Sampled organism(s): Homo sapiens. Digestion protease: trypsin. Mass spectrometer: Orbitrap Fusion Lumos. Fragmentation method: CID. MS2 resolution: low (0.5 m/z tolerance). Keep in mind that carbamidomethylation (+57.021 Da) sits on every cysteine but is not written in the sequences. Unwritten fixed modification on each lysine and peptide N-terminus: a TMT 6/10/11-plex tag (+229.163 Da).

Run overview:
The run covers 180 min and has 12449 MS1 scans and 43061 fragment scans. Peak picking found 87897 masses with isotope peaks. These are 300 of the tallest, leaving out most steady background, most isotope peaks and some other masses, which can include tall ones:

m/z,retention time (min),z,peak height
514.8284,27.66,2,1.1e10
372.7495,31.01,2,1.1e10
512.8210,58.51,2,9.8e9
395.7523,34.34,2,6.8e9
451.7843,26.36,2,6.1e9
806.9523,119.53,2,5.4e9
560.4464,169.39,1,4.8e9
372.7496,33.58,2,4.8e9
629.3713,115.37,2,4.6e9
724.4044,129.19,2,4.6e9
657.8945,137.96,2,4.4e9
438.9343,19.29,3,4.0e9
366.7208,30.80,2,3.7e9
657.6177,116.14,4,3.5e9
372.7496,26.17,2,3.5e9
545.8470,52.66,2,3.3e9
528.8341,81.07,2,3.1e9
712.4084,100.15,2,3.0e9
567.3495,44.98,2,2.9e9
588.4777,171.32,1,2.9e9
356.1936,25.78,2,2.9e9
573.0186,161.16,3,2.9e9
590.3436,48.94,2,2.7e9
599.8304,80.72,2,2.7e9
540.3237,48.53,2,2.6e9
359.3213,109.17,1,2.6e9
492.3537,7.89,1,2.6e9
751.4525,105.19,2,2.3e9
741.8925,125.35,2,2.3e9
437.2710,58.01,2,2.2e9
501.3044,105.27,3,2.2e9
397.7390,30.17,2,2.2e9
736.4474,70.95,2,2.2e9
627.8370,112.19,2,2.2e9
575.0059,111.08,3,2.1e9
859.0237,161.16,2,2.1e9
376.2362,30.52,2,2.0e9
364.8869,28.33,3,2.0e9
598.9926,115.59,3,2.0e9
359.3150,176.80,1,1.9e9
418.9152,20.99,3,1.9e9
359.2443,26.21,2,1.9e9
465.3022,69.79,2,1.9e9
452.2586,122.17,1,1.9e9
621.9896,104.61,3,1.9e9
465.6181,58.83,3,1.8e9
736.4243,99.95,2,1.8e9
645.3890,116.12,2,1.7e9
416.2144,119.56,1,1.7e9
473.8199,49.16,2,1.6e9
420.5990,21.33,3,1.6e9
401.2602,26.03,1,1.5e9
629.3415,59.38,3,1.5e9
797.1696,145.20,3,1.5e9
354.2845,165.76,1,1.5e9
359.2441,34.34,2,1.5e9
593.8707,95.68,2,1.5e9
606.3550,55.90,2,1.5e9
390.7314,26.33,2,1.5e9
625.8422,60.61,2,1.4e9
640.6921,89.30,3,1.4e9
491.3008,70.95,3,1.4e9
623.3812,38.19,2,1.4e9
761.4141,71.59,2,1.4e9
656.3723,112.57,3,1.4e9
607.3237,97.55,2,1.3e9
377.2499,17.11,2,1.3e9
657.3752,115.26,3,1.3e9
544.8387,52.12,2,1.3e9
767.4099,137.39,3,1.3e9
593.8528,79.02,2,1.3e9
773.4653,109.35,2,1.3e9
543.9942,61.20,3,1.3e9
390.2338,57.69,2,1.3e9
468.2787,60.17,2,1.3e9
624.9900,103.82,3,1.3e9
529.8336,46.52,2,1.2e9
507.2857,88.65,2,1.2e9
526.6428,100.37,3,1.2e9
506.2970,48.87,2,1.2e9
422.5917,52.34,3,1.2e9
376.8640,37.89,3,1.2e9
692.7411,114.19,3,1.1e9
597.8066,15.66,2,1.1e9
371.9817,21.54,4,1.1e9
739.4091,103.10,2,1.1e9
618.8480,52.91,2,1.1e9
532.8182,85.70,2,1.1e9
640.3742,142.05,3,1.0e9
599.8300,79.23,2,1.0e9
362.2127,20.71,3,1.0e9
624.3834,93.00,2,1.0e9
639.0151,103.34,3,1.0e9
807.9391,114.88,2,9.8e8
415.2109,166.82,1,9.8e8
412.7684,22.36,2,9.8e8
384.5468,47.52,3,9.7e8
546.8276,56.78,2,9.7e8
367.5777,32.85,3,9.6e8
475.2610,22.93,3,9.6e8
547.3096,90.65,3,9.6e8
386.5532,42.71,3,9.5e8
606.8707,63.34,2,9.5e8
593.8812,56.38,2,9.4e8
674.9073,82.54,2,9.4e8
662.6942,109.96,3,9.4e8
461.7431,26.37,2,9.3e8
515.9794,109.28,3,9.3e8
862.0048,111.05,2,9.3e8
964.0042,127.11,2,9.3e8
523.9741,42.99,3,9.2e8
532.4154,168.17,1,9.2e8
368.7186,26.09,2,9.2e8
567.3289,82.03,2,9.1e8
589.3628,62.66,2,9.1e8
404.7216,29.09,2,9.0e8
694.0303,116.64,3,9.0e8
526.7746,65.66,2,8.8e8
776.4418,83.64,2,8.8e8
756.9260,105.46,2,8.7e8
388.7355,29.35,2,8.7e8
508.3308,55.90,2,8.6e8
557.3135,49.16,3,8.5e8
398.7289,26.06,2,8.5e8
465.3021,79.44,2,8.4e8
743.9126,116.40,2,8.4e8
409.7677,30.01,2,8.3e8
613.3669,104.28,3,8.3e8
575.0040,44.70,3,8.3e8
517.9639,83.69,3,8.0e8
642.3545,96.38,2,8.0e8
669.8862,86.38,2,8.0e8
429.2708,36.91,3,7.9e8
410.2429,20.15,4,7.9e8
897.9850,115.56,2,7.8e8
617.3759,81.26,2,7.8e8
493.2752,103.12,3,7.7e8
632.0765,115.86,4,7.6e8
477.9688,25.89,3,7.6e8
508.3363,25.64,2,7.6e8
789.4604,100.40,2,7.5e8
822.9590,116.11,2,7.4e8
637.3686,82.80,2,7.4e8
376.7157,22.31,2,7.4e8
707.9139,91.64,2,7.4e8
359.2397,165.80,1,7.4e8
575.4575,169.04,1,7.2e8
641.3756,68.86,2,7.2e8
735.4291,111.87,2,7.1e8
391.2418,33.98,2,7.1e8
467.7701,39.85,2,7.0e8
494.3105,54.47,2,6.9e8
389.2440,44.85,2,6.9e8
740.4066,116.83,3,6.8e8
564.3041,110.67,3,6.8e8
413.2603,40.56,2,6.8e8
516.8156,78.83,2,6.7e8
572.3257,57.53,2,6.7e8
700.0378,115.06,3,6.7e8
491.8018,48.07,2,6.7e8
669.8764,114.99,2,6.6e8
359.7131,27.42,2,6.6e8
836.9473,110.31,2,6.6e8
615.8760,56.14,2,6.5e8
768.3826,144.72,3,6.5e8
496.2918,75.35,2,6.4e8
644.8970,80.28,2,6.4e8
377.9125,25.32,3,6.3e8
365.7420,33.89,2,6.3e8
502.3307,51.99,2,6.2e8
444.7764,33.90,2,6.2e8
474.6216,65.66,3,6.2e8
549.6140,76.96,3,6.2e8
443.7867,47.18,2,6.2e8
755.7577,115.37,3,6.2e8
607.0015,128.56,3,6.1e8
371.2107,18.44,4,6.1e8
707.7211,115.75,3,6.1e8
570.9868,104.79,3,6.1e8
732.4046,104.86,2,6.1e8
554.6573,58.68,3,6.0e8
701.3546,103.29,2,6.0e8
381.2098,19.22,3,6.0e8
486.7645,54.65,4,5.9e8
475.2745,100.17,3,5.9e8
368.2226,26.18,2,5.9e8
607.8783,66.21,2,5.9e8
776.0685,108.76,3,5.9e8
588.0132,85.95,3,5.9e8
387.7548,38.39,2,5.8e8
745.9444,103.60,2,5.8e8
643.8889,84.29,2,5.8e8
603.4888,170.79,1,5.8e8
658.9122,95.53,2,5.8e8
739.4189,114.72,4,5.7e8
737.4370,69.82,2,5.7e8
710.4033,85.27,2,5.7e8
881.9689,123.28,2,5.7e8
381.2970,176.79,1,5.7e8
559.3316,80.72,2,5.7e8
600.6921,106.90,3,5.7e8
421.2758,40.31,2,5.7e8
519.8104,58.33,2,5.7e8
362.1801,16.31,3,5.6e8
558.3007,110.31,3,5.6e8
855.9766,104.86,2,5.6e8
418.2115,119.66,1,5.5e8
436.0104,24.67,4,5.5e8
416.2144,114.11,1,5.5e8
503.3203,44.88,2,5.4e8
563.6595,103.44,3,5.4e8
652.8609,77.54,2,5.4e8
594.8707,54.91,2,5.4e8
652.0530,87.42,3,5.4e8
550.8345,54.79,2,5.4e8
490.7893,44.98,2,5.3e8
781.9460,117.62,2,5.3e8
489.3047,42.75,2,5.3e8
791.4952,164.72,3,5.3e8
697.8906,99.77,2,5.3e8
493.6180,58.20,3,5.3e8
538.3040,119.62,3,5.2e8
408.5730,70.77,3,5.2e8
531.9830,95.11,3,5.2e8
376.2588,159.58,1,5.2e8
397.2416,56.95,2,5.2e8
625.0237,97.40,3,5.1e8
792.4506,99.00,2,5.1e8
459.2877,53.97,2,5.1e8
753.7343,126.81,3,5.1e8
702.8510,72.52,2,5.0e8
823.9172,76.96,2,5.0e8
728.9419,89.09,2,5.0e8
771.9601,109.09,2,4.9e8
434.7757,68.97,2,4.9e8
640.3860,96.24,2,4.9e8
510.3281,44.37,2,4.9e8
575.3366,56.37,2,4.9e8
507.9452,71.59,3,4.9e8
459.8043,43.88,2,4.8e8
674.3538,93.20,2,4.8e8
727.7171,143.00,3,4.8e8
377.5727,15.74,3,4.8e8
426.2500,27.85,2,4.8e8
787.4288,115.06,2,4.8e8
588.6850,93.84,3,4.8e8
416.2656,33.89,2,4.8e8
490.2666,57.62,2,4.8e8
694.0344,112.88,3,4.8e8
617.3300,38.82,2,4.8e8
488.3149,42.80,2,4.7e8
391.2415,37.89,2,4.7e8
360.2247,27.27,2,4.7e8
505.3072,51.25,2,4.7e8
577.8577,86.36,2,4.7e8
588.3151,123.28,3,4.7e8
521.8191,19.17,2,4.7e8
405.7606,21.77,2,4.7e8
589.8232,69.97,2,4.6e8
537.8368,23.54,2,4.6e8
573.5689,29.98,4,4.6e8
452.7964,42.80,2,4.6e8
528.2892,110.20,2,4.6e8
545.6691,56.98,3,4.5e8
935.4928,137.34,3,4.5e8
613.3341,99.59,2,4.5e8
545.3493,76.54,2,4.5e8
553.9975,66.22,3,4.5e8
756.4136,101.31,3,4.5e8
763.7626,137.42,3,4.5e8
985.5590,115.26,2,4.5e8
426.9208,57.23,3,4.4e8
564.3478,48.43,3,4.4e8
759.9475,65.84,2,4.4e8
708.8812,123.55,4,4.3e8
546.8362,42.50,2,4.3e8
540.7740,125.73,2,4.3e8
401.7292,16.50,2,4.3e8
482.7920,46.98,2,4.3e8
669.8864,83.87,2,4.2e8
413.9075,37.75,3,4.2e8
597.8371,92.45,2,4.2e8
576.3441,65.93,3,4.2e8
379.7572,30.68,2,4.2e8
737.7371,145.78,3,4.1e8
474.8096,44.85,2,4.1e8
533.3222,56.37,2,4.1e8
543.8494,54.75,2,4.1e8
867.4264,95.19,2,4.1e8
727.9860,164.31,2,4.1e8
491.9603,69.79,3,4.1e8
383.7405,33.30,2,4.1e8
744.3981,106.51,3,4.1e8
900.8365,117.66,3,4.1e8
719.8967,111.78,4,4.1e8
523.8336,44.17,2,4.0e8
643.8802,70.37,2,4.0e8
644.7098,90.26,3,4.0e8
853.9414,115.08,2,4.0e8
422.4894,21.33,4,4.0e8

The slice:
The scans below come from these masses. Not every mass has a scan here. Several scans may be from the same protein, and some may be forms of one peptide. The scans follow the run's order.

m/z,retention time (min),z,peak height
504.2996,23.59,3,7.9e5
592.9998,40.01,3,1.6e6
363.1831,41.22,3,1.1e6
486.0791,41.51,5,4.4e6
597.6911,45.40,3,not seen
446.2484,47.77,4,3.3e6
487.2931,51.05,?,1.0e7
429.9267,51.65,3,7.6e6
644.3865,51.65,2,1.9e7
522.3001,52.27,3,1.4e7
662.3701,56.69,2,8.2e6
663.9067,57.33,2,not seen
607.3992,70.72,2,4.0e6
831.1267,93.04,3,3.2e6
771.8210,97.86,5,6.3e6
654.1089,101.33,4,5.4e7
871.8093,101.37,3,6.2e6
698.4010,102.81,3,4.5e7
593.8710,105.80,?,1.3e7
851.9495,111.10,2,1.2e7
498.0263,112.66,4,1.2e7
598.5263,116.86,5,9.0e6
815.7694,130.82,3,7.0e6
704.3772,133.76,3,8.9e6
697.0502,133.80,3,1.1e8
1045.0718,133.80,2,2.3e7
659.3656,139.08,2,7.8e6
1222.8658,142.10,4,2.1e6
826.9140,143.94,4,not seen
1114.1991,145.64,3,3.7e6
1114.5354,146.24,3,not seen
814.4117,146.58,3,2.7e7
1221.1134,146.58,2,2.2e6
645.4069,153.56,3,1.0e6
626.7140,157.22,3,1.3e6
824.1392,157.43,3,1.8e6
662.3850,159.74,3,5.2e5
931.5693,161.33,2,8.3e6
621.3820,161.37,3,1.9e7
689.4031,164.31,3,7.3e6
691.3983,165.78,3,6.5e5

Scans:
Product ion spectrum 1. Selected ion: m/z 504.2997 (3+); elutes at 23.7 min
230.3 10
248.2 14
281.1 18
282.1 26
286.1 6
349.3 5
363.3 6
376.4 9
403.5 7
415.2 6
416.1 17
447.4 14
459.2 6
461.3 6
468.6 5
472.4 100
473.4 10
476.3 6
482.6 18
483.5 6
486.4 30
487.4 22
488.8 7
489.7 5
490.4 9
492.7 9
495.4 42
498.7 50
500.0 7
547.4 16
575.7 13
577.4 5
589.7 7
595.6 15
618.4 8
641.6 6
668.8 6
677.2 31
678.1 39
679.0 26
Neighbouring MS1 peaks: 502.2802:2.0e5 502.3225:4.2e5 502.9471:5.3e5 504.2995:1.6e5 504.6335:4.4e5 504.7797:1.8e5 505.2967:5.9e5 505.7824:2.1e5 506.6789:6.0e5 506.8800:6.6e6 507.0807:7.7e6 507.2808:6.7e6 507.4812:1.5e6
Leading candidate: FLGLTDTASK [likely, 75%]
Protein: Ras-related protein Rab-20 (RAB20, Q9NX57), if the peptide is right
Peak labels: y1 376.4, b2 490.4, b3 547.4, y4-NH3 618.4, b2-H2O 472.4, a1 349.3, precursor-H2O+++ 498.7, b2-H2O M+1 473.4

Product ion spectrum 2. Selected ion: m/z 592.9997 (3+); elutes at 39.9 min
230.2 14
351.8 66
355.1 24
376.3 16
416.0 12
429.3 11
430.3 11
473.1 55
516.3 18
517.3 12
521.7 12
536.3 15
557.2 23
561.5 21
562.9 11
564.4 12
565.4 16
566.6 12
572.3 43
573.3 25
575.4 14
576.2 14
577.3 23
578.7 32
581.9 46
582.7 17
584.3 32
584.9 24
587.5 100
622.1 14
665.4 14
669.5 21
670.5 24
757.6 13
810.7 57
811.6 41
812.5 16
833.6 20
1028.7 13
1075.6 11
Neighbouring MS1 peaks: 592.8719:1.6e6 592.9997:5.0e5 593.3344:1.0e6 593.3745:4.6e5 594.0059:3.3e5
Leading candidate: KDQNPAECK [confident, 99%]
Protein: Nucleosome assembly protein 1-like 1 (NAP1L1, P55209)
Peak labels: y1 376.3, y2 536.3, y3 665.4, y5 833.6, y7 1075.6, b1 587.5, b2++ 351.8, b3++ 416.0, b4++ 473.1, b5++ 521.7, b6++ 557.2

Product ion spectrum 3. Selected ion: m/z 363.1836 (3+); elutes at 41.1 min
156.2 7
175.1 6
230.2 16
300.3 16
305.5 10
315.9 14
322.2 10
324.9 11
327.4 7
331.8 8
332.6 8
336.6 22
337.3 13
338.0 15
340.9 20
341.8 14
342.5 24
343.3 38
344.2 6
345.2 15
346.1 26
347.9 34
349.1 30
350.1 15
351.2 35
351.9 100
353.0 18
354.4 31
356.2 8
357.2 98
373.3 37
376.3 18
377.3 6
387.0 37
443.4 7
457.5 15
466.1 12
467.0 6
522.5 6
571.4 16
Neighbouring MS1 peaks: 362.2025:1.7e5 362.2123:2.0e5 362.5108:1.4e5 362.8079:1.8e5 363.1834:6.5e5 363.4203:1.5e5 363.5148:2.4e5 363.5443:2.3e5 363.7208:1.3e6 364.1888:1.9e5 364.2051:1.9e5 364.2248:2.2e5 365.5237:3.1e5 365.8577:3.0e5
Leading candidate: unidentified

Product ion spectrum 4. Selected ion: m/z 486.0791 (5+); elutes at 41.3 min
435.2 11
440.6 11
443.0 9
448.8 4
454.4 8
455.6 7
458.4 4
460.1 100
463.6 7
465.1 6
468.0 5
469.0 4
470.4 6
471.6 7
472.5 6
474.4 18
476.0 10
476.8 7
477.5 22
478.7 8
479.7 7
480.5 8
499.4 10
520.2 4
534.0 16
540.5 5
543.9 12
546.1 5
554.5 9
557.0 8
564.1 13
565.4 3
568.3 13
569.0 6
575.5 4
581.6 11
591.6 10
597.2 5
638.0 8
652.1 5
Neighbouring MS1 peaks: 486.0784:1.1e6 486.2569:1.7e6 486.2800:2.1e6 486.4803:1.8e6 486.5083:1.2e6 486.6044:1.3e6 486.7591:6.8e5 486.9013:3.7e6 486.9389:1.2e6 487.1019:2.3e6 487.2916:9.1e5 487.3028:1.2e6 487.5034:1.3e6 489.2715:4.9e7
Leading candidate: REGLLATHPRPGQERPGVAR [probable, 90%]
Protein: Microtubule-associated protein 1S (MAP1S, Q66K74)
Peak labels: y5 499.4, y10++ 534.0

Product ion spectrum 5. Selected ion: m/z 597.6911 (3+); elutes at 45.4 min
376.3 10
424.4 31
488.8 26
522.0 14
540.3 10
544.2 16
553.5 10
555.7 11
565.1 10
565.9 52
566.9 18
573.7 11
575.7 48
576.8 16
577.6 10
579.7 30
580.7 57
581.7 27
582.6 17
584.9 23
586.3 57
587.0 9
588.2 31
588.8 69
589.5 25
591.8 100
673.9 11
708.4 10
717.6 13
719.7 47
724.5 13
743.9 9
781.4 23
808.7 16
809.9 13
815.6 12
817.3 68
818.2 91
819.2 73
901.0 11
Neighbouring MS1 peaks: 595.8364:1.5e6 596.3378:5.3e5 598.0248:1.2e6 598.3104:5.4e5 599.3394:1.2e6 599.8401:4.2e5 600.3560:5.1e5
Leading candidate: NTLQEENKK [confident, 99%]
Protein: DNA endonuclease RBBP8 (RBBP8, Q99708)
Peak labels: y1 376.3, y3++ 424.4, y4++ 488.8, y5++ 553.5, y7++ 673.9, y8++ 724.5, b5 815.6, b8++ 708.4, b3-H2O 540.3, precursor-H2O+++ 591.8

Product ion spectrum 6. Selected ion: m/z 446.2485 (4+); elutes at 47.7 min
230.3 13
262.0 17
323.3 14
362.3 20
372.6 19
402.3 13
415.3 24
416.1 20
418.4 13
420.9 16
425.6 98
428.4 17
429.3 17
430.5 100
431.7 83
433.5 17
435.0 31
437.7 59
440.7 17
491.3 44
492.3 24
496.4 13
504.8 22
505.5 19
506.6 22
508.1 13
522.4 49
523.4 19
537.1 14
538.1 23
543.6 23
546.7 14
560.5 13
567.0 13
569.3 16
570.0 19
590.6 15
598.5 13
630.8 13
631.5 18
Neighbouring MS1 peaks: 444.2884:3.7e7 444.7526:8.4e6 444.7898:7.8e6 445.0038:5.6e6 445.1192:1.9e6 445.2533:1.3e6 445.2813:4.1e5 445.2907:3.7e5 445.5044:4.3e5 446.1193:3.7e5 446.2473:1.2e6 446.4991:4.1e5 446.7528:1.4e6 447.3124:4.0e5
Leading candidate: M[Oxidation]NPGEKEPIHR [confident, 98%]
Protein: Biorientation of chromosomes in cell division protein 1-like 1 (BOD1L1, Q8NFC6)
Peak labels: y4 522.4, y6++ 504.8, y7++ 569.3, b2 491.3, y3 or y9-H2O+++ 425.6, y4 M+1 523.4

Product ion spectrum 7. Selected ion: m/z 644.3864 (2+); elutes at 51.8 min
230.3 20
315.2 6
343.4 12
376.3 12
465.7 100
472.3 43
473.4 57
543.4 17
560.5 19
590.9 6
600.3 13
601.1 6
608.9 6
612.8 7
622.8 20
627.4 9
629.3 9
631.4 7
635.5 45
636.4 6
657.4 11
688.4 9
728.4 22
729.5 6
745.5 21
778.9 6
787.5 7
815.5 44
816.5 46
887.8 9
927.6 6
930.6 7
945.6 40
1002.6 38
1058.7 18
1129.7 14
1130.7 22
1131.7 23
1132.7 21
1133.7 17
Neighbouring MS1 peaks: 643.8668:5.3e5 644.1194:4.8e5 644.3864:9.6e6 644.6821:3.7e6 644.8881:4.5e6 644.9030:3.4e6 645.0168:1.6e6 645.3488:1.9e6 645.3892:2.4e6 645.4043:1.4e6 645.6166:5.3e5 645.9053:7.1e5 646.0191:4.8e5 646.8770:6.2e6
Leading candidate: LEAGGASPK [confident, 99%]
Protein: Uncharacterized protein C6orf47 (C6orf47, O95873)
Peak labels: y1 376.3, y2 473.4, y3 560.5, y4 631.4, y5 688.4, y6 745.5, y7 816.5, y8 945.6, b1 343.4, b2 472.3, b3 543.4, b4 600.3, b5 657.4, b6 728.4, b7 815.5, y8-H2O 927.6, a1 315.2, a7 787.5, precursor-H2O++ 635.5, b6 M+1 729.5

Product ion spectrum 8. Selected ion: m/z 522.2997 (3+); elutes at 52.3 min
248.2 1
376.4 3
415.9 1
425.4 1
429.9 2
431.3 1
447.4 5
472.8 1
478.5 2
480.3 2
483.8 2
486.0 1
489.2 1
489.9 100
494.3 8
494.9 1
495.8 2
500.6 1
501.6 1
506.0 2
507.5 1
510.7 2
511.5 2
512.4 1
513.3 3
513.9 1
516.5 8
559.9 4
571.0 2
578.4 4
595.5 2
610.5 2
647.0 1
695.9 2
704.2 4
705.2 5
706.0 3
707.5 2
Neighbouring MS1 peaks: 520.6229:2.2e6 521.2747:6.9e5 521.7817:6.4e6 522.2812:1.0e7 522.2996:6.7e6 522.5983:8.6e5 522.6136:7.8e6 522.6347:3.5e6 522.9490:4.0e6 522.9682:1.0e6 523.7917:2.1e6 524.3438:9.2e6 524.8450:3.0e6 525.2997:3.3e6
Leading candidate: RGSLSQEMAK [probable, 90%]
Protein: Biorientation of chromosomes in cell division protein 1-like 1 (BOD1L1, Q8NFC6)
Peak labels: y1 376.4, y2 447.4, y3 578.4, b6++ 429.9, b7++ 494.3, b8++ 559.9, b3-NH3 513.3, precursor-H2O+++ 516.5

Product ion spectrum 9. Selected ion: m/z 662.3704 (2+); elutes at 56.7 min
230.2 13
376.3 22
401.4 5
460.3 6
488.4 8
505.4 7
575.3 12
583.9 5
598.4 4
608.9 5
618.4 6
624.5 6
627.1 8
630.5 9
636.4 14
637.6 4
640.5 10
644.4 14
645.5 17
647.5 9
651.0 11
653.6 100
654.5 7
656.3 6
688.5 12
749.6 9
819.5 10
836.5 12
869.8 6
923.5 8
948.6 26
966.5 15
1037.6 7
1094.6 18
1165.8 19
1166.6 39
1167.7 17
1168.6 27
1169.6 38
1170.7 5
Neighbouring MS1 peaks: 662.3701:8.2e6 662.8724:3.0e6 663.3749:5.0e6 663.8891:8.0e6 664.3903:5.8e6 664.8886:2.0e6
Leading candidate: GNSSLMEK [confident, 99%]
Protein: Biorientation of chromosomes in cell division protein 1-like 1 (BOD1L1, Q8NFC6)
Peak labels: y1 376.3, y2 505.4, y3 636.4, y4 749.6, y5 836.5, y6 923.5, y7 1037.6, b2 401.4, b4 575.3, b5 688.5, b6 819.5, b7 948.6, y3-H2O 618.4, a3 460.3, precursor-H2O++ 653.6, y3 M+1 637.6

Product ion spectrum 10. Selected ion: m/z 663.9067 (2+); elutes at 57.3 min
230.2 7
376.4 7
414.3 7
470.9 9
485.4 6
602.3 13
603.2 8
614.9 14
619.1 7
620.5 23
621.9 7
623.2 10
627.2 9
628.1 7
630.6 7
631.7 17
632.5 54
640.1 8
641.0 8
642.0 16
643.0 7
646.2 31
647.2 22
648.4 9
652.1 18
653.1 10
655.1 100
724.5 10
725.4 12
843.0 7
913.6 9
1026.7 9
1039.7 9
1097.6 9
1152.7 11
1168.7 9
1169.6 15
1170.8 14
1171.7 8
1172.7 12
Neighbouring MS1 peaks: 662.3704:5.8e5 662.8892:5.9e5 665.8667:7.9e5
Leading candidate: ALAQQQAVIR [confident, 98%]
Protein: Olfactomedin-like protein 2A (OLFML2A, Q68BL7)
Peak labels: y8 913.6, y9 1026.7, b2 414.3, b3 485.4, b8 1039.7, b9 1152.7, b5-NH3 724.5, precursor-H2O++ 655.1

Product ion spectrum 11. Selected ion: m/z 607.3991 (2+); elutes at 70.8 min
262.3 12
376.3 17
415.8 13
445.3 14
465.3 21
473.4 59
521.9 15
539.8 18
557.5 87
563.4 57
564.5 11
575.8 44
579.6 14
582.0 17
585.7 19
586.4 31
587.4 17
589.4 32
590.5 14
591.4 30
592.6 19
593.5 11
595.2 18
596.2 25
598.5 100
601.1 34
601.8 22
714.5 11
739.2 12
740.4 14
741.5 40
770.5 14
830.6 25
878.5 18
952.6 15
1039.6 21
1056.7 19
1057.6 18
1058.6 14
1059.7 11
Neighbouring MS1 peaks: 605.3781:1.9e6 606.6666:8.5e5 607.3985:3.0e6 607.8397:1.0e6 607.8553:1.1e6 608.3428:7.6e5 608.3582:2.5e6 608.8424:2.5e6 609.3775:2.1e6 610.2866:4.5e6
Leading candidate: unknown

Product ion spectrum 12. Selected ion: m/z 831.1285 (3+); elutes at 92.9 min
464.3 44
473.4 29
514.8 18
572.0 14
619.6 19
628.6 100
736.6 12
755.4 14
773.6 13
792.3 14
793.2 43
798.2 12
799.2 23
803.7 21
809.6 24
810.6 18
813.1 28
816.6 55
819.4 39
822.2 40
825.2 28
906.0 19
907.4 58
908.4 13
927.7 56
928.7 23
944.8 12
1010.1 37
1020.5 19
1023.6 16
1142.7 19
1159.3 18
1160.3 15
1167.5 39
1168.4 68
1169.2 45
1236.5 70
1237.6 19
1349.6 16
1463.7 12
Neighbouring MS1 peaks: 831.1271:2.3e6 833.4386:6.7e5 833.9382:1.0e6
Leading candidate: SESQMDITDINTPKPK [confident, 99%]
Protein: Neprilysin (MME, P08473)
Peak labels: y2 473.4, y4 927.7, y4++ 464.3, y5++ 514.8, y6 1142.7, y6++ 572.0, y7++ 628.6, y9++ 736.6, y10++ 793.2, y14++ 1023.6, b5 792.3, b6 907.4, b7 1020.5, b9 1236.5, b10 1349.6, b11 1463.7, b14++ 1010.1, precursor-H2O+++ 825.2, b6 M+1 908.4, y4 M+1 928.7, b9 M+1 1237.6

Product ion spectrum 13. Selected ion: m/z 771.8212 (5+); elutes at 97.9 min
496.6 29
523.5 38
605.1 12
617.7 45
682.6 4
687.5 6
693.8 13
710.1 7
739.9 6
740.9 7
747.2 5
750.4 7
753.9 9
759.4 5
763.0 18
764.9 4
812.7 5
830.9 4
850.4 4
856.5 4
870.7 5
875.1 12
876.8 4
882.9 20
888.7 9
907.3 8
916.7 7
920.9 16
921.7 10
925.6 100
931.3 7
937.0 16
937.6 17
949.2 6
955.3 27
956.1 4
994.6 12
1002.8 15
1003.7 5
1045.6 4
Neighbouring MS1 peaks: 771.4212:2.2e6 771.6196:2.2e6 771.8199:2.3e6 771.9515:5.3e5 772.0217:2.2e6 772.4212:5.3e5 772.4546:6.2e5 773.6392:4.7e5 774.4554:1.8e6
Leading candidate: no reliable match

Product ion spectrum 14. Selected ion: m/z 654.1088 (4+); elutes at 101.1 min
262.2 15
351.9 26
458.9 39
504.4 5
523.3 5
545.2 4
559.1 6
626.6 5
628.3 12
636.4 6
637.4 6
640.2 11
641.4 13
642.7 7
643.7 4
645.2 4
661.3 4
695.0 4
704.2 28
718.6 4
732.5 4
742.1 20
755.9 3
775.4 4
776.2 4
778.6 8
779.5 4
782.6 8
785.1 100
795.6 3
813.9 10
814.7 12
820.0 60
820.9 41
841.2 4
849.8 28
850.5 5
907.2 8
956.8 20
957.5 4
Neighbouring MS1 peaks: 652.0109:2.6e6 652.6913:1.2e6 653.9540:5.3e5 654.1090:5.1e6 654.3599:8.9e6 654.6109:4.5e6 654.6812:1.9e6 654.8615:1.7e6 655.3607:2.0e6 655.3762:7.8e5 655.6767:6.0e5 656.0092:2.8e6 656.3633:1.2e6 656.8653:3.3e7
Leading candidate: KDVDEAYMNKVELESR [confident, 99%]
Protein: Keratin, type II cytoskeletal 8 (KRT8, P05787) (or a close relative)
Peak labels: y2 262.2, y4 504.4, y6 732.5, y11++ 785.1, y12++ 849.8, y13++ 907.2, y14++ 956.8, b2++ 351.9, b4++ 458.9, b5++ 523.3, b6++ 559.1, b7++ 640.2, b10+++ 628.3, b12+++ 704.2, b13+++ 742.1, b15+++ 813.9

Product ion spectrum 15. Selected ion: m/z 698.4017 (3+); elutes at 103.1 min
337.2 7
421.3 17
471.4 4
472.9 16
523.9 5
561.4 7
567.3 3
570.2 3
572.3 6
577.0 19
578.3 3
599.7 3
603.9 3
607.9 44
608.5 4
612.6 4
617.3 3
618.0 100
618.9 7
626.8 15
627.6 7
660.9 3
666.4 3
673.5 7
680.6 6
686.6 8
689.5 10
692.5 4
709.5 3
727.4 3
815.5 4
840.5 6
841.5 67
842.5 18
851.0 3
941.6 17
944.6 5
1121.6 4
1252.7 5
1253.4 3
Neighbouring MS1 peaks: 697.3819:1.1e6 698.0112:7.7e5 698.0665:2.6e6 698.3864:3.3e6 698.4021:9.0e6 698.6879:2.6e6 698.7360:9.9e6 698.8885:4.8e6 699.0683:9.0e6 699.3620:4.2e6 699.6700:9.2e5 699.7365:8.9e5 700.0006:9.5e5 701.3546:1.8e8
Leading candidate: ALGGAGSGSKGSAGGGSK [unlikely, 25%]
Peak labels: y4 577.0, y9++ 603.9, y16++ 840.5, b3 471.4, y5-NH3 617.3, precursor-H2O+++ 692.5

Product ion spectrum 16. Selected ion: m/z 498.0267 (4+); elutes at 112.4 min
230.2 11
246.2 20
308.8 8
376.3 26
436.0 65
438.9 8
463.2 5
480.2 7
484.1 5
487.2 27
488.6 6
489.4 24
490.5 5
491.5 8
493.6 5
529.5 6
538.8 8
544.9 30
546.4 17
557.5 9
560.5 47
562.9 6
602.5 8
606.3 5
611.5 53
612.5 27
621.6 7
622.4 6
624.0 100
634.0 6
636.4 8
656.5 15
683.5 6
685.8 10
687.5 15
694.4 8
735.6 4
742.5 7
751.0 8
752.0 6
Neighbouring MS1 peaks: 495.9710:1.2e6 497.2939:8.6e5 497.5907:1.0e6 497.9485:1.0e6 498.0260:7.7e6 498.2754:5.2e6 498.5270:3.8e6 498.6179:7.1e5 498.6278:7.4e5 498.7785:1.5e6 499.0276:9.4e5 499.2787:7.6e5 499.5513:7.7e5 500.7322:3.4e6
Leading candidate: unknown

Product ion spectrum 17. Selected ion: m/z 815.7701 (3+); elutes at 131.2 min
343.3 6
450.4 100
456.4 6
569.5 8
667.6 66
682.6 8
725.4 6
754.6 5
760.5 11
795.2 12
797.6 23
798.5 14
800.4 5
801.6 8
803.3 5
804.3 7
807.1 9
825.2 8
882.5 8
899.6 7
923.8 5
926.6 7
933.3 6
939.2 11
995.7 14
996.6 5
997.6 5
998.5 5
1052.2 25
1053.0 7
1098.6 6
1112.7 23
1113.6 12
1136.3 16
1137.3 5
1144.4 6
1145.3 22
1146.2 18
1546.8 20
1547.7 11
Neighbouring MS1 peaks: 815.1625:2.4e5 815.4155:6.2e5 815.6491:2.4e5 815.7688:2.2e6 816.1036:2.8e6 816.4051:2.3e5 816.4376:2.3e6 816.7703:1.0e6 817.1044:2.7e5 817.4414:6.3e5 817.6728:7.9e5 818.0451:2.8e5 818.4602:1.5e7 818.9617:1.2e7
Leading candidate: IIILDEADSMTDGAQQALRR [confident, 99%]
Protein: Replication factor C subunit 2 (RFC2, P35250)
Peak labels: y8 899.6, y8++ 450.4, y12++ 667.6, y14++ 760.5, y15++ 825.2, y17++ 939.2, y18++ 995.7, y19++ 1052.2, b1 343.3, b2 456.4, b3 569.5, b4 682.6, b5 797.6, b6 926.6, b8 1112.7, b12 1546.8, b19++ 1136.3, y6-NH3 754.6, y10-NH3 1098.6, y16++ or y8-NH3 882.5, b5 M+1 798.5, b8 M+1 1113.6, b12 M+1 1547.7

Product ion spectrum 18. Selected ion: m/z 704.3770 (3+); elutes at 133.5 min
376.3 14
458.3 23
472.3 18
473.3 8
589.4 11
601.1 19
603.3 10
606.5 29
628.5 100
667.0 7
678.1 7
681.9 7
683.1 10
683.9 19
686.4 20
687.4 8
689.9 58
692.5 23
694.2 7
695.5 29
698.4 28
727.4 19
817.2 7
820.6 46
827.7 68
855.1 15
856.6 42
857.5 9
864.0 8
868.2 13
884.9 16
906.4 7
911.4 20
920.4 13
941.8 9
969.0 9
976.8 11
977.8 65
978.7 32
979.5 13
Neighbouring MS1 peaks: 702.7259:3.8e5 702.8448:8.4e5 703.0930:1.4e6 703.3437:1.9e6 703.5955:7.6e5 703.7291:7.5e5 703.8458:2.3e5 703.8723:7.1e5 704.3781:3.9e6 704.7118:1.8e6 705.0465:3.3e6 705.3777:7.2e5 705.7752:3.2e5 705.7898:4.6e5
Leading candidate: LDGLVETPTGYIESLPR plus a sodium ion in place of a proton (+21.982 Da), site not determined [possible, 40%]
Protein: Nucleosome assembly protein 1-like 1 (NAP1L1, P55209), if the peptide is right
Peak labels: y4 472.3, y15++ 827.7, y16++ 884.9, b2 458.3, b4 628.5, b5 727.4, b9++ 589.4, b13++ 820.6, b14++ 864.0, b15++ 920.4, b16++ 969.0, y12-H2O++ 683.9, b14-H2O++ 855.1, b15-H2O++ 911.4, precursor-H2O+++ 698.4, y4 M+1 473.3

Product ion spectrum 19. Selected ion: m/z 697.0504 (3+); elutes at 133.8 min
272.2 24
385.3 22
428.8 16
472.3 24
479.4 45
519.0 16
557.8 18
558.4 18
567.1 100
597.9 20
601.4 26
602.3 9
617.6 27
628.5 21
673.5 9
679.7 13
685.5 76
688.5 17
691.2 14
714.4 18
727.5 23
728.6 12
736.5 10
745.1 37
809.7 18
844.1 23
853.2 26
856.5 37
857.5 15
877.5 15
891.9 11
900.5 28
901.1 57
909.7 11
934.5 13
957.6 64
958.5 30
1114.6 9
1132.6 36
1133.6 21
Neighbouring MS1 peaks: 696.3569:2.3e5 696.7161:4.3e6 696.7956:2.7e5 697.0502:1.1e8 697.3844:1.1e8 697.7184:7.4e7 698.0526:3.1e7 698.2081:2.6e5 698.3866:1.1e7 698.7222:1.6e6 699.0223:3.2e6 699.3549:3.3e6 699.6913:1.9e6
Leading candidate: LDGLVETPTGYIESLPR [confident, 99%]
Protein: Nucleosome assembly protein 1-like 1 (NAP1L1, P55209)
Peak labels: y2 272.2, y3 385.3, y4 472.3, y5 601.4, y6 714.4, y7 877.5, y8 934.5, y10 1132.6, y10++ 567.1, y11++ 617.6, b4 628.5, b5 727.5, b6 856.5, b6++ 428.8, b7 957.6, b7++ 479.4, b11++ 688.5, b12++ 745.1, b13++ 809.7, b14++ 853.2, b15++ 909.7, y10-H2O 1114.6, y10-H2O++ 557.8, b10-H2O++ 597.9, b14-H2O++ 844.1, b15-H2O++ 900.5, precursor-H2O+++ 691.2, y5 M+1 602.3, b5 M+1 728.6, b6 M+1 857.5, b7 M+1 958.5, y10 M+1 1133.6

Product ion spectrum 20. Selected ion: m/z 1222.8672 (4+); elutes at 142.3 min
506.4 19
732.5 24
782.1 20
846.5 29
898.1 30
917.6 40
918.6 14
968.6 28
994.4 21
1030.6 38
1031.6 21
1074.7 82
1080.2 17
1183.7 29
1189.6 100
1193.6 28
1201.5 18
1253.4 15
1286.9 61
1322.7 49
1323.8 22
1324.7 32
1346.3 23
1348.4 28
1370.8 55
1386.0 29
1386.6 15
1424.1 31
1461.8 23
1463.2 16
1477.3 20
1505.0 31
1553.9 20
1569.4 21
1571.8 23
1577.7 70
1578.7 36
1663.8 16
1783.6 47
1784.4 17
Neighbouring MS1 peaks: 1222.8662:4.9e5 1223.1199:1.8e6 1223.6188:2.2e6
Leading candidate: FEIINAIYEPTEEECEWKPDEEDEISEELKEK with an M+1 precursor [confident, 99%]
Protein: Nucleosome assembly protein 1-like 1 (NAP1L1, P55209)
Peak labels: y9++ 782.1, y12++ 968.6, y14++ 1074.7, y15++ 1253.4, y16++ 1346.3, y16+++ 898.1, y18+++ 994.4, y20+++ 1080.2, y23++ 1783.6, y23+++ 1189.6, y25+++ 1286.9, y26+++ 1324.7, y27+++ 1348.4, y28+++ 1386.0, y29+++ 1424.1, b2 506.4, b4 732.5, b5 846.5, b6 917.6, b7 1030.6, b8 1193.6, b9 1322.7, b18++ 1370.8, b30+++ or y30+++ 1461.8, b6 M+1 918.6, b7 M+1 1031.6, b9 M+1 1323.8

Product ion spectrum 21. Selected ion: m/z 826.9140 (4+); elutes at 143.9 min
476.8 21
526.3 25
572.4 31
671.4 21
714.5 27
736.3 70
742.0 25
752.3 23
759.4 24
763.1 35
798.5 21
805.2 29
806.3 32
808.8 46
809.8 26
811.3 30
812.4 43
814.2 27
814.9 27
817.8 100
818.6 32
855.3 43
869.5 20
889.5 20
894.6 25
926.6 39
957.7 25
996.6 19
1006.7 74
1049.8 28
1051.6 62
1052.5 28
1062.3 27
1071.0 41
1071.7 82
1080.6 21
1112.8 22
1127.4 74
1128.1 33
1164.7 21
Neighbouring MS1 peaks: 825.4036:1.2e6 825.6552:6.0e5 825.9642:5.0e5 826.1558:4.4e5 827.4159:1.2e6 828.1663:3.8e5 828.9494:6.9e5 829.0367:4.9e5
Leading candidate: FEEYGPVIECDIVKDYAFVHMER [confident, 99%]
Protein: RNA-binding protein 4B (RBM4B, Q9BQ04) (or a close relative)
Peak labels: y4 572.4, y5 671.4, y7 889.5, y10++ 763.1, y11++ 812.4, y13++ 926.6, y14++ 1006.7, y15++ 1071.0, y15+++ 714.5, y16+++ 752.3, y18+++ 817.8, b4 798.5, b5 855.3, b7 1051.6, b8 1164.7, b20+++ 957.7, y15-H2O++ 1062.3, b15++ or y16++ 1127.4

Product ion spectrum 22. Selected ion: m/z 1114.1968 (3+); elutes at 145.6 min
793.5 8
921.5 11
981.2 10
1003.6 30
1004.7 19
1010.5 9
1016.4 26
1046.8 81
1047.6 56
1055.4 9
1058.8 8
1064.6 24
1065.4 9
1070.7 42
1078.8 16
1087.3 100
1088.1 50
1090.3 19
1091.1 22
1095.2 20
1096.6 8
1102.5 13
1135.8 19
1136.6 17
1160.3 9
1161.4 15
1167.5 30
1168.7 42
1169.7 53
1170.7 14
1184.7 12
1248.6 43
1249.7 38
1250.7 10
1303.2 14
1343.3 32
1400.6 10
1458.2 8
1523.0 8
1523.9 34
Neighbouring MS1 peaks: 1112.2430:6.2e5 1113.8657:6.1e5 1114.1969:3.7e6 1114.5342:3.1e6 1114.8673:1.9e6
Leading candidate: FDPFGPIGTSPPGPN[Deamidated]PDHLPPPGYDDMYL [likely, 70%]
Protein: Proteasome inhibitor PI31 subunit (PSMF1, Q92530), if the peptide is right
Peak labels: y9 1070.7, y10 1167.5, y16++ 921.5, y19++ 1046.8, y20++ 1090.3, y22++ 1169.7, y25++ 1303.2, b5 793.5, b7 1003.6, b10 1248.6, b19++ 1087.3, b21++ 1184.7, b24++ 1343.3, b25++ 1400.6, b26++ 1458.2, b27++ 1523.9, b19-H2O++ 1078.8, b7 M+1 1004.7, b10 M+1 1249.7

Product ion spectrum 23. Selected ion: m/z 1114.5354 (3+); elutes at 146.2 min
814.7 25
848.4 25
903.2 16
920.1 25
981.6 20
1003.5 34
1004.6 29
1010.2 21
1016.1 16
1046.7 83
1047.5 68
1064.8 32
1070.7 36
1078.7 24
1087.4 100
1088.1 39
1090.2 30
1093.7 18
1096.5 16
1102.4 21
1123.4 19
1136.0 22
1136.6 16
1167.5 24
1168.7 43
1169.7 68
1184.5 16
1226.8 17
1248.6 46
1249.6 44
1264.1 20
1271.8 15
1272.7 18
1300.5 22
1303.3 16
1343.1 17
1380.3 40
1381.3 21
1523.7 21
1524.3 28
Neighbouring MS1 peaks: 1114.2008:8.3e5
Leading candidate: FDPFGPIGTSPPGPNPDHLPPPGYDDMYL with an M+2 precursor [likely, 75%]
Protein: Proteasome inhibitor PI31 subunit (PSMF1, Q92530), if the peptide is right
Peak labels: y9 1070.7, y10 1167.5, y19++ 1046.7, y20++ 1090.2, b7 1003.5, b10 1248.6, b19++ 1087.4, b20++ 1136.0, b21++ 1184.5, b24++ 1343.1, b27++ 1523.7, b10 M+1 1249.6

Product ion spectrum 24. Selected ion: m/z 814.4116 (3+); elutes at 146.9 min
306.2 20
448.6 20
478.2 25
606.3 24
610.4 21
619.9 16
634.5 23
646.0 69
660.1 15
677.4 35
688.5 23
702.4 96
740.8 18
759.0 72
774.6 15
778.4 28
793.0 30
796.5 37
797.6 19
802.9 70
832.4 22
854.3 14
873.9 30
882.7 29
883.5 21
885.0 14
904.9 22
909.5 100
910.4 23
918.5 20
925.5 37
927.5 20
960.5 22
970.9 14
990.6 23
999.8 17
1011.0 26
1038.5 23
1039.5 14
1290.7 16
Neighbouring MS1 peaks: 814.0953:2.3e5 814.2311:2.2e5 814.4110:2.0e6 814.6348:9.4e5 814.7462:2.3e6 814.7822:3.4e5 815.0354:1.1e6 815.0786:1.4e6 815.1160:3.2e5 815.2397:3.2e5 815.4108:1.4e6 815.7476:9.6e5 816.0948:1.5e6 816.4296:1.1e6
Leading candidate: VPYTDDGLEAIIFTAQGDMR [probable, 90%]
Protein: Replication factor C subunit 2 (RFC2, P35250)
Peak labels: y2 306.2, y4 478.2, y5 606.3, y6 677.4, y7 778.4, y8 925.5, y9 1038.5, b9++ 610.4, b10 1290.7, b10++ 646.0, b11++ 702.4, b12++ 759.0, b13++ 832.4, b17++ 1011.0, b14-H2O++ 873.9, b15-H2O++ 909.5, y9 M+1 1039.5

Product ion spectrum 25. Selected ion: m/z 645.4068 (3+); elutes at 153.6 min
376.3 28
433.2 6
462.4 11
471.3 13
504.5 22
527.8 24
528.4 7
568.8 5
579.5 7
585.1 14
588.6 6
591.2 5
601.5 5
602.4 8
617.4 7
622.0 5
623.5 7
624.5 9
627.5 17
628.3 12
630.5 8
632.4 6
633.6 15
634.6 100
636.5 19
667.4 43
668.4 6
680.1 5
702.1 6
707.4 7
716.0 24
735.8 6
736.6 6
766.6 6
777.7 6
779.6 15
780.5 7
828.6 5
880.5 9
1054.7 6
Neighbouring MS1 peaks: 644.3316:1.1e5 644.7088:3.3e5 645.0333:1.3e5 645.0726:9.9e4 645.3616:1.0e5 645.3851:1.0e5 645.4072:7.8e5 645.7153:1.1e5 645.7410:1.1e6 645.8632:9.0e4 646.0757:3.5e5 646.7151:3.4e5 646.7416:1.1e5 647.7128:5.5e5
Leading candidate: ALSLLTLLNVYQK [confident, 99%]
Protein: Protein TASOR (TASOR, Q9UK61)
Peak labels: y1 376.3, y2 504.5, y3 667.4, y4 766.6, y5 880.5, b6 828.6, b7++ 471.3, b8 1054.7, b8++ 527.8, b9++ 585.1, b10++ 634.6, b11++ 716.0, b7-H2O++ 462.4, y3 M+1 668.4

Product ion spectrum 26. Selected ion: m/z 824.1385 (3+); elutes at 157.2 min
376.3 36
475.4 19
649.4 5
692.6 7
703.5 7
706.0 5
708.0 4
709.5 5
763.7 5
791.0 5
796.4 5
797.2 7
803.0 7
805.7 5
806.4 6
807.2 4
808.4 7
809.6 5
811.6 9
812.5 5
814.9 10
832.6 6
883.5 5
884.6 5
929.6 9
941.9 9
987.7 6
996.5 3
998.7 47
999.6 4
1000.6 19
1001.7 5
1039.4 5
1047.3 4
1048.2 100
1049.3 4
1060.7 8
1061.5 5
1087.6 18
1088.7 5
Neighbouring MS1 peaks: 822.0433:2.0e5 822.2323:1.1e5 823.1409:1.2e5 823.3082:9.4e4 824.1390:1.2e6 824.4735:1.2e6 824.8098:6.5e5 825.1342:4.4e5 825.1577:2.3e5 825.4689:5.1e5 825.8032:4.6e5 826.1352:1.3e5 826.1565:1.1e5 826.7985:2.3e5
Leading candidate: SLEQELASPILDIEDLVK [probable, 90%]
Protein: Regulator of telomere elongation helicase 1 (RTEL1, Q9NZ71)
Peak labels: y1 376.3, y2 475.4, y4 703.5, y5 832.6, y7 1060.7, y10++ 692.6, b6 929.6, b7 1000.6, b8 1087.6, b10++ 649.4, b11++ 706.0, b12++ 763.7, b15++ 941.9, b16++ 998.7, b17++ 1048.2, b7 M+1 1001.7, y7 M+1 1061.5, b8 M+1 1088.7

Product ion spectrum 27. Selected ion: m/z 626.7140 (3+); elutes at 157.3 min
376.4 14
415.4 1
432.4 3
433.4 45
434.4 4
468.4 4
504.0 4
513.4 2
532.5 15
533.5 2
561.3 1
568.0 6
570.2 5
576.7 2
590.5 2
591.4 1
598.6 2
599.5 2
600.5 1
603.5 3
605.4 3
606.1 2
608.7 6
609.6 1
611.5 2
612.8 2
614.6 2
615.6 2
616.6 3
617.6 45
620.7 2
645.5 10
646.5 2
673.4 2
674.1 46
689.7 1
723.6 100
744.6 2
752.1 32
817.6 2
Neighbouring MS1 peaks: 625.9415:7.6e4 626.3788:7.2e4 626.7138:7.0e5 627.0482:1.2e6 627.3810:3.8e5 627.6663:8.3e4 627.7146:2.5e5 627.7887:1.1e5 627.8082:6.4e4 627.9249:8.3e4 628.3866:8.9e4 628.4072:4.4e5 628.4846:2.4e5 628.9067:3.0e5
Leading candidate: NVVM[Oxidation]FVAQVLVGK [confident, 99%]
Protein: Zinc finger CCCH-type antiviral protein 1 (ZC3HAV1, Q7Z2W4)
Peak labels: y1 376.4, y2 433.4, y3 532.5, y4 645.5, b6++ 468.4, b7++ 504.0, b8++ 568.0, b9++ 617.6, b10++ 674.1, b11++ 723.6, b12++ 752.1, y2 M+1 434.4, y3 M+1 533.5, y4 M+1 646.5

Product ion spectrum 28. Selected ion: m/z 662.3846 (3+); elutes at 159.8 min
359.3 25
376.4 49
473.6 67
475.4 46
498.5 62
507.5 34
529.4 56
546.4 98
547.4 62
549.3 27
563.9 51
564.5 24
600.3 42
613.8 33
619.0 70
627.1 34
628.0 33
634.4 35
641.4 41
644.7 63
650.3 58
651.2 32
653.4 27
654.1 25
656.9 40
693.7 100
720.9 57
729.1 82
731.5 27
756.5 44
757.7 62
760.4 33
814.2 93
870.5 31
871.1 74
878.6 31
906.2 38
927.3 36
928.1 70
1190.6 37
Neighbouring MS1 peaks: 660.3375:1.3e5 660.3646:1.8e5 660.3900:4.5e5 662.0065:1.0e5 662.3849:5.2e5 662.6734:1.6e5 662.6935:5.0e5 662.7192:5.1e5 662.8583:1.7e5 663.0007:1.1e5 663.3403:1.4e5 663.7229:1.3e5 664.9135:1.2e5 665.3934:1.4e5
Leading candidate: IAEGVNSLLQMAGLLAR [probable, 90%]
Protein: Replication factor C subunit 2 (RFC2, P35250)
Peak labels: y3 359.3, y5 529.4, y7 731.5, b8++ 507.5, b9++ 563.9, b12++ 729.1, b13++ 757.7, b14++ 814.2, b15++ 870.5, b16++ 906.2, b8-H2O++ 498.5, b10-H2O++ 619.0, y6 or b4 600.3, y13++ or b11++ 693.7

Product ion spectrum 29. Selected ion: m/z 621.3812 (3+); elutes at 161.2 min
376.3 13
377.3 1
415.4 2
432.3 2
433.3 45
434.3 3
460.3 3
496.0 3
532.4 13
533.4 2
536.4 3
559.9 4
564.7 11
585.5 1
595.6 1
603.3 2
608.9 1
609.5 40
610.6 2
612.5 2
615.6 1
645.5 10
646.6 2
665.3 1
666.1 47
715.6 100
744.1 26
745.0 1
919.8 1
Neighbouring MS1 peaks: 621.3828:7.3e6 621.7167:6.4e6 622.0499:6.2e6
Compared with scan 27, this peptide measures about 16.00 Da lighter. The peaks in common include scan 27's y1, y2, y3 and y4. Shifted by that mass, divided by the ion's charge: that scan's b6++ to 460.3, b7++ to 496.0, b8++ to 559.9, b9++ to 609.5, b10++ to 666.1.
Leading candidate: NVVMFVAQVLVGK [confident, 99%]
Protein: Zinc finger CCCH-type antiviral protein 1 (ZC3HAV1, Q7Z2W4)
Peak labels: y1 376.3, y2 433.3, y3 532.4, y4 645.5, b6++ 460.3, b7++ 496.0, b8++ 559.9, b9++ 609.5, b10++ 666.1, b11++ 715.6, b12++ 744.1, y1 M+1 377.3, y2 M+1 434.3, y3 M+1 533.4, y4 M+1 646.6

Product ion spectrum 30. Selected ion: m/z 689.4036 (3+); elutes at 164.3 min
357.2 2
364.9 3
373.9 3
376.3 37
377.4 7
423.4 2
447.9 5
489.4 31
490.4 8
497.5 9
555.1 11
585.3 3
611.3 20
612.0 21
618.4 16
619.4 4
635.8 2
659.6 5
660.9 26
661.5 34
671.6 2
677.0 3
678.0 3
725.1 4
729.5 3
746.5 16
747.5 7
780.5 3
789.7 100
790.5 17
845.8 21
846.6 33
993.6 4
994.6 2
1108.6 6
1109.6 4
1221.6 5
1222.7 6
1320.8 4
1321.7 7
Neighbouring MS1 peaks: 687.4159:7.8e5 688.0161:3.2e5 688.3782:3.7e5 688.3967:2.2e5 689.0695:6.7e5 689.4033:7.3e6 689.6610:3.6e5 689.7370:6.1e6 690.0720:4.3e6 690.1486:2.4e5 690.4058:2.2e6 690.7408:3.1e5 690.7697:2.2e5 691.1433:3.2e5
Leading candidate: SFLAM[Oxidation]VVDIVQELK [confident, 99%]
Protein: Pyridoxal kinase (PDXK, O00764)
Peak labels: y1 376.3, y2 489.4, y3 618.4, y4 746.5, y4++ 373.9, y5++ 423.4, b7 993.6, b7++ 497.5, b8 1108.6, b8++ 555.1, b9 1221.6, b9++ 611.3, b10 1320.8, b10++ 660.9, b11++ 725.1, b12++ 789.7, b13++ 845.8, y4-NH3 729.5, b12-H2O++ 780.5, y1 M+1 377.4, y2 M+1 490.4, y3 M+1 619.4, y4 M+1 747.5, b7 M+1 994.6, b8 M+1 1109.6

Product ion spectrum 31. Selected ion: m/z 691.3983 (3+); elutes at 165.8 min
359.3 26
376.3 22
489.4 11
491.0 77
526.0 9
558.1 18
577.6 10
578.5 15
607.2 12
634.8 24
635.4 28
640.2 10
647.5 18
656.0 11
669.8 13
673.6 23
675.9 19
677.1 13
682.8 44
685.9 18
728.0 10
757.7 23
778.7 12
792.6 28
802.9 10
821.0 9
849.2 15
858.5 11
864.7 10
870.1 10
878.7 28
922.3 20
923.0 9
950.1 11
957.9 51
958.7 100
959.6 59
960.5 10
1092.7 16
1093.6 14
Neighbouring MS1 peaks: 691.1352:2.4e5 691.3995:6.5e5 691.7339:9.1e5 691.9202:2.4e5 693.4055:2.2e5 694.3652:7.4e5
Leading candidate: unassigned

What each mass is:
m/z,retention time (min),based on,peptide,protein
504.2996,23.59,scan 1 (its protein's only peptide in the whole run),FLGLTDTASK (uncertain),"RAB20, if the peptide is right (rests on one peptide)"
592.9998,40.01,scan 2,KDQNPAECK,NAP1L1
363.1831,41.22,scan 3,unknown,-
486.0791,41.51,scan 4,REGLLATHPRPGQERPGVAR,MAP1S
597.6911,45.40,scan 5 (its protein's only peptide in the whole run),NTLQEENKK,RBBP8 (rests on one peptide)
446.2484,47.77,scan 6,M[Oxidation]NPGEKEPIHR,BOD1L1
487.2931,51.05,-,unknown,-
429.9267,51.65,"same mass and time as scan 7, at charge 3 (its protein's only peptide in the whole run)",LEAGGASPK,C6orf47 (rests on one peptide)
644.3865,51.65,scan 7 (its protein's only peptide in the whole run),LEAGGASPK,C6orf47 (rests on one peptide)
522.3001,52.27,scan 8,RGSLSQEMAK,BOD1L1
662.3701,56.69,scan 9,GNSSLMEK,BOD1L1
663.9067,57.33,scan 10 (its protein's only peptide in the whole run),ALAQQQAVIR,OLFML2A (rests on one peptide)
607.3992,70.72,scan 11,unknown,-
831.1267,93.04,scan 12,SESQMDITDINTPKPK,MME
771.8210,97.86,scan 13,unknown,-
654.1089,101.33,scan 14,KDVDEAYMNKVELESR,KRT8 (or a close relative)
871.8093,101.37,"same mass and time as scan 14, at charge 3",KDVDEAYMNKVELESR,KRT8 (or a close relative)
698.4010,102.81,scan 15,ALGGAGSGSKGSAGGGSK (only a guess),-
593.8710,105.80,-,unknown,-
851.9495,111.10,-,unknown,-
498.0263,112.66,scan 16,unknown,-
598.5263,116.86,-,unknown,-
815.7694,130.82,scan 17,IIILDEADSMTDGAQQALRR,RFC2
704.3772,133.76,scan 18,"LDGLVETPTGYIESLPR plus a sodium ion in place of a proton (+21.982 Da), site not determined (only a guess)","NAP1L1, if the peptide is right"
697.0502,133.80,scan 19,LDGLVETPTGYIESLPR,NAP1L1
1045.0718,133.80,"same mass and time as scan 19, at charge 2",LDGLVETPTGYIESLPR,NAP1L1
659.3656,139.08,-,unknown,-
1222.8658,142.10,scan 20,FEIINAIYEPTEEECEWKPDEEDEISEELKEK with an M+1 precursor,NAP1L1
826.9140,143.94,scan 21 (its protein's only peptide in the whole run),FEEYGPVIECDIVKDYAFVHMER,RBM4B (or a close relative) (rests on one peptide)
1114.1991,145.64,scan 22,FDPFGPIGTSPPGPN[Deamidated]PDHLPPPGYDDMYL (uncertain),"PSMF1, if the peptide is right"
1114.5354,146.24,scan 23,FDPFGPIGTSPPGPNPDHLPPPGYDDMYL with an M+2 precursor (uncertain),"PSMF1, if the peptide is right"
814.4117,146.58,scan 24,VPYTDDGLEAIIFTAQGDMR,RFC2
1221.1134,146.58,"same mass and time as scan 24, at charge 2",VPYTDDGLEAIIFTAQGDMR,RFC2
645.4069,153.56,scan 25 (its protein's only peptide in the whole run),ALSLLTLLNVYQK,TASOR (rests on one peptide)
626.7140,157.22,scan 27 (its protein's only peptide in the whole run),NVVM[Oxidation]FVAQVLVGK,ZC3HAV1 (rests on one peptide)
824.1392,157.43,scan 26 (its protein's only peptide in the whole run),SLEQELASPILDIEDLVK,RTEL1 (rests on one peptide)
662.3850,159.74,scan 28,IAEGVNSLLQMAGLLAR,RFC2
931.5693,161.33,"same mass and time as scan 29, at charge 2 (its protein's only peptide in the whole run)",NVVMFVAQVLVGK,ZC3HAV1 (rests on one peptide)
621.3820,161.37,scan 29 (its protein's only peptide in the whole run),NVVMFVAQVLVGK,ZC3HAV1 (rests on one peptide)
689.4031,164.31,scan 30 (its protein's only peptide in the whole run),SFLAM[Oxidation]VVDIVQELK,PDXK (rests on one peptide)
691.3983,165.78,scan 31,unknown,-

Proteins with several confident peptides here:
- Scans 2, 19 and 20: 3 peptides of Nucleosome assembly protein 1-like 1 (NAP1L1, P55209). These scans cover residues 56-72, 118-149 and 381-389 of its 391 residues. Scan 18 may belong here too.
- Scans 6, 8 and 9: 3 peptides of Biorientation of chromosomes in cell division protein 1-like 1 (BOD1L1, Q8NFC6). These scans cover residues 1057-1064, 1075-1084 and 1216-1226 of its 3051 residues.
- Scans 17, 24 and 28: 3 peptides of Replication factor C subunit 2 (RFC2, P35250). These scans cover residues 137-156, 211-230 and 327-343 of its 354 residues.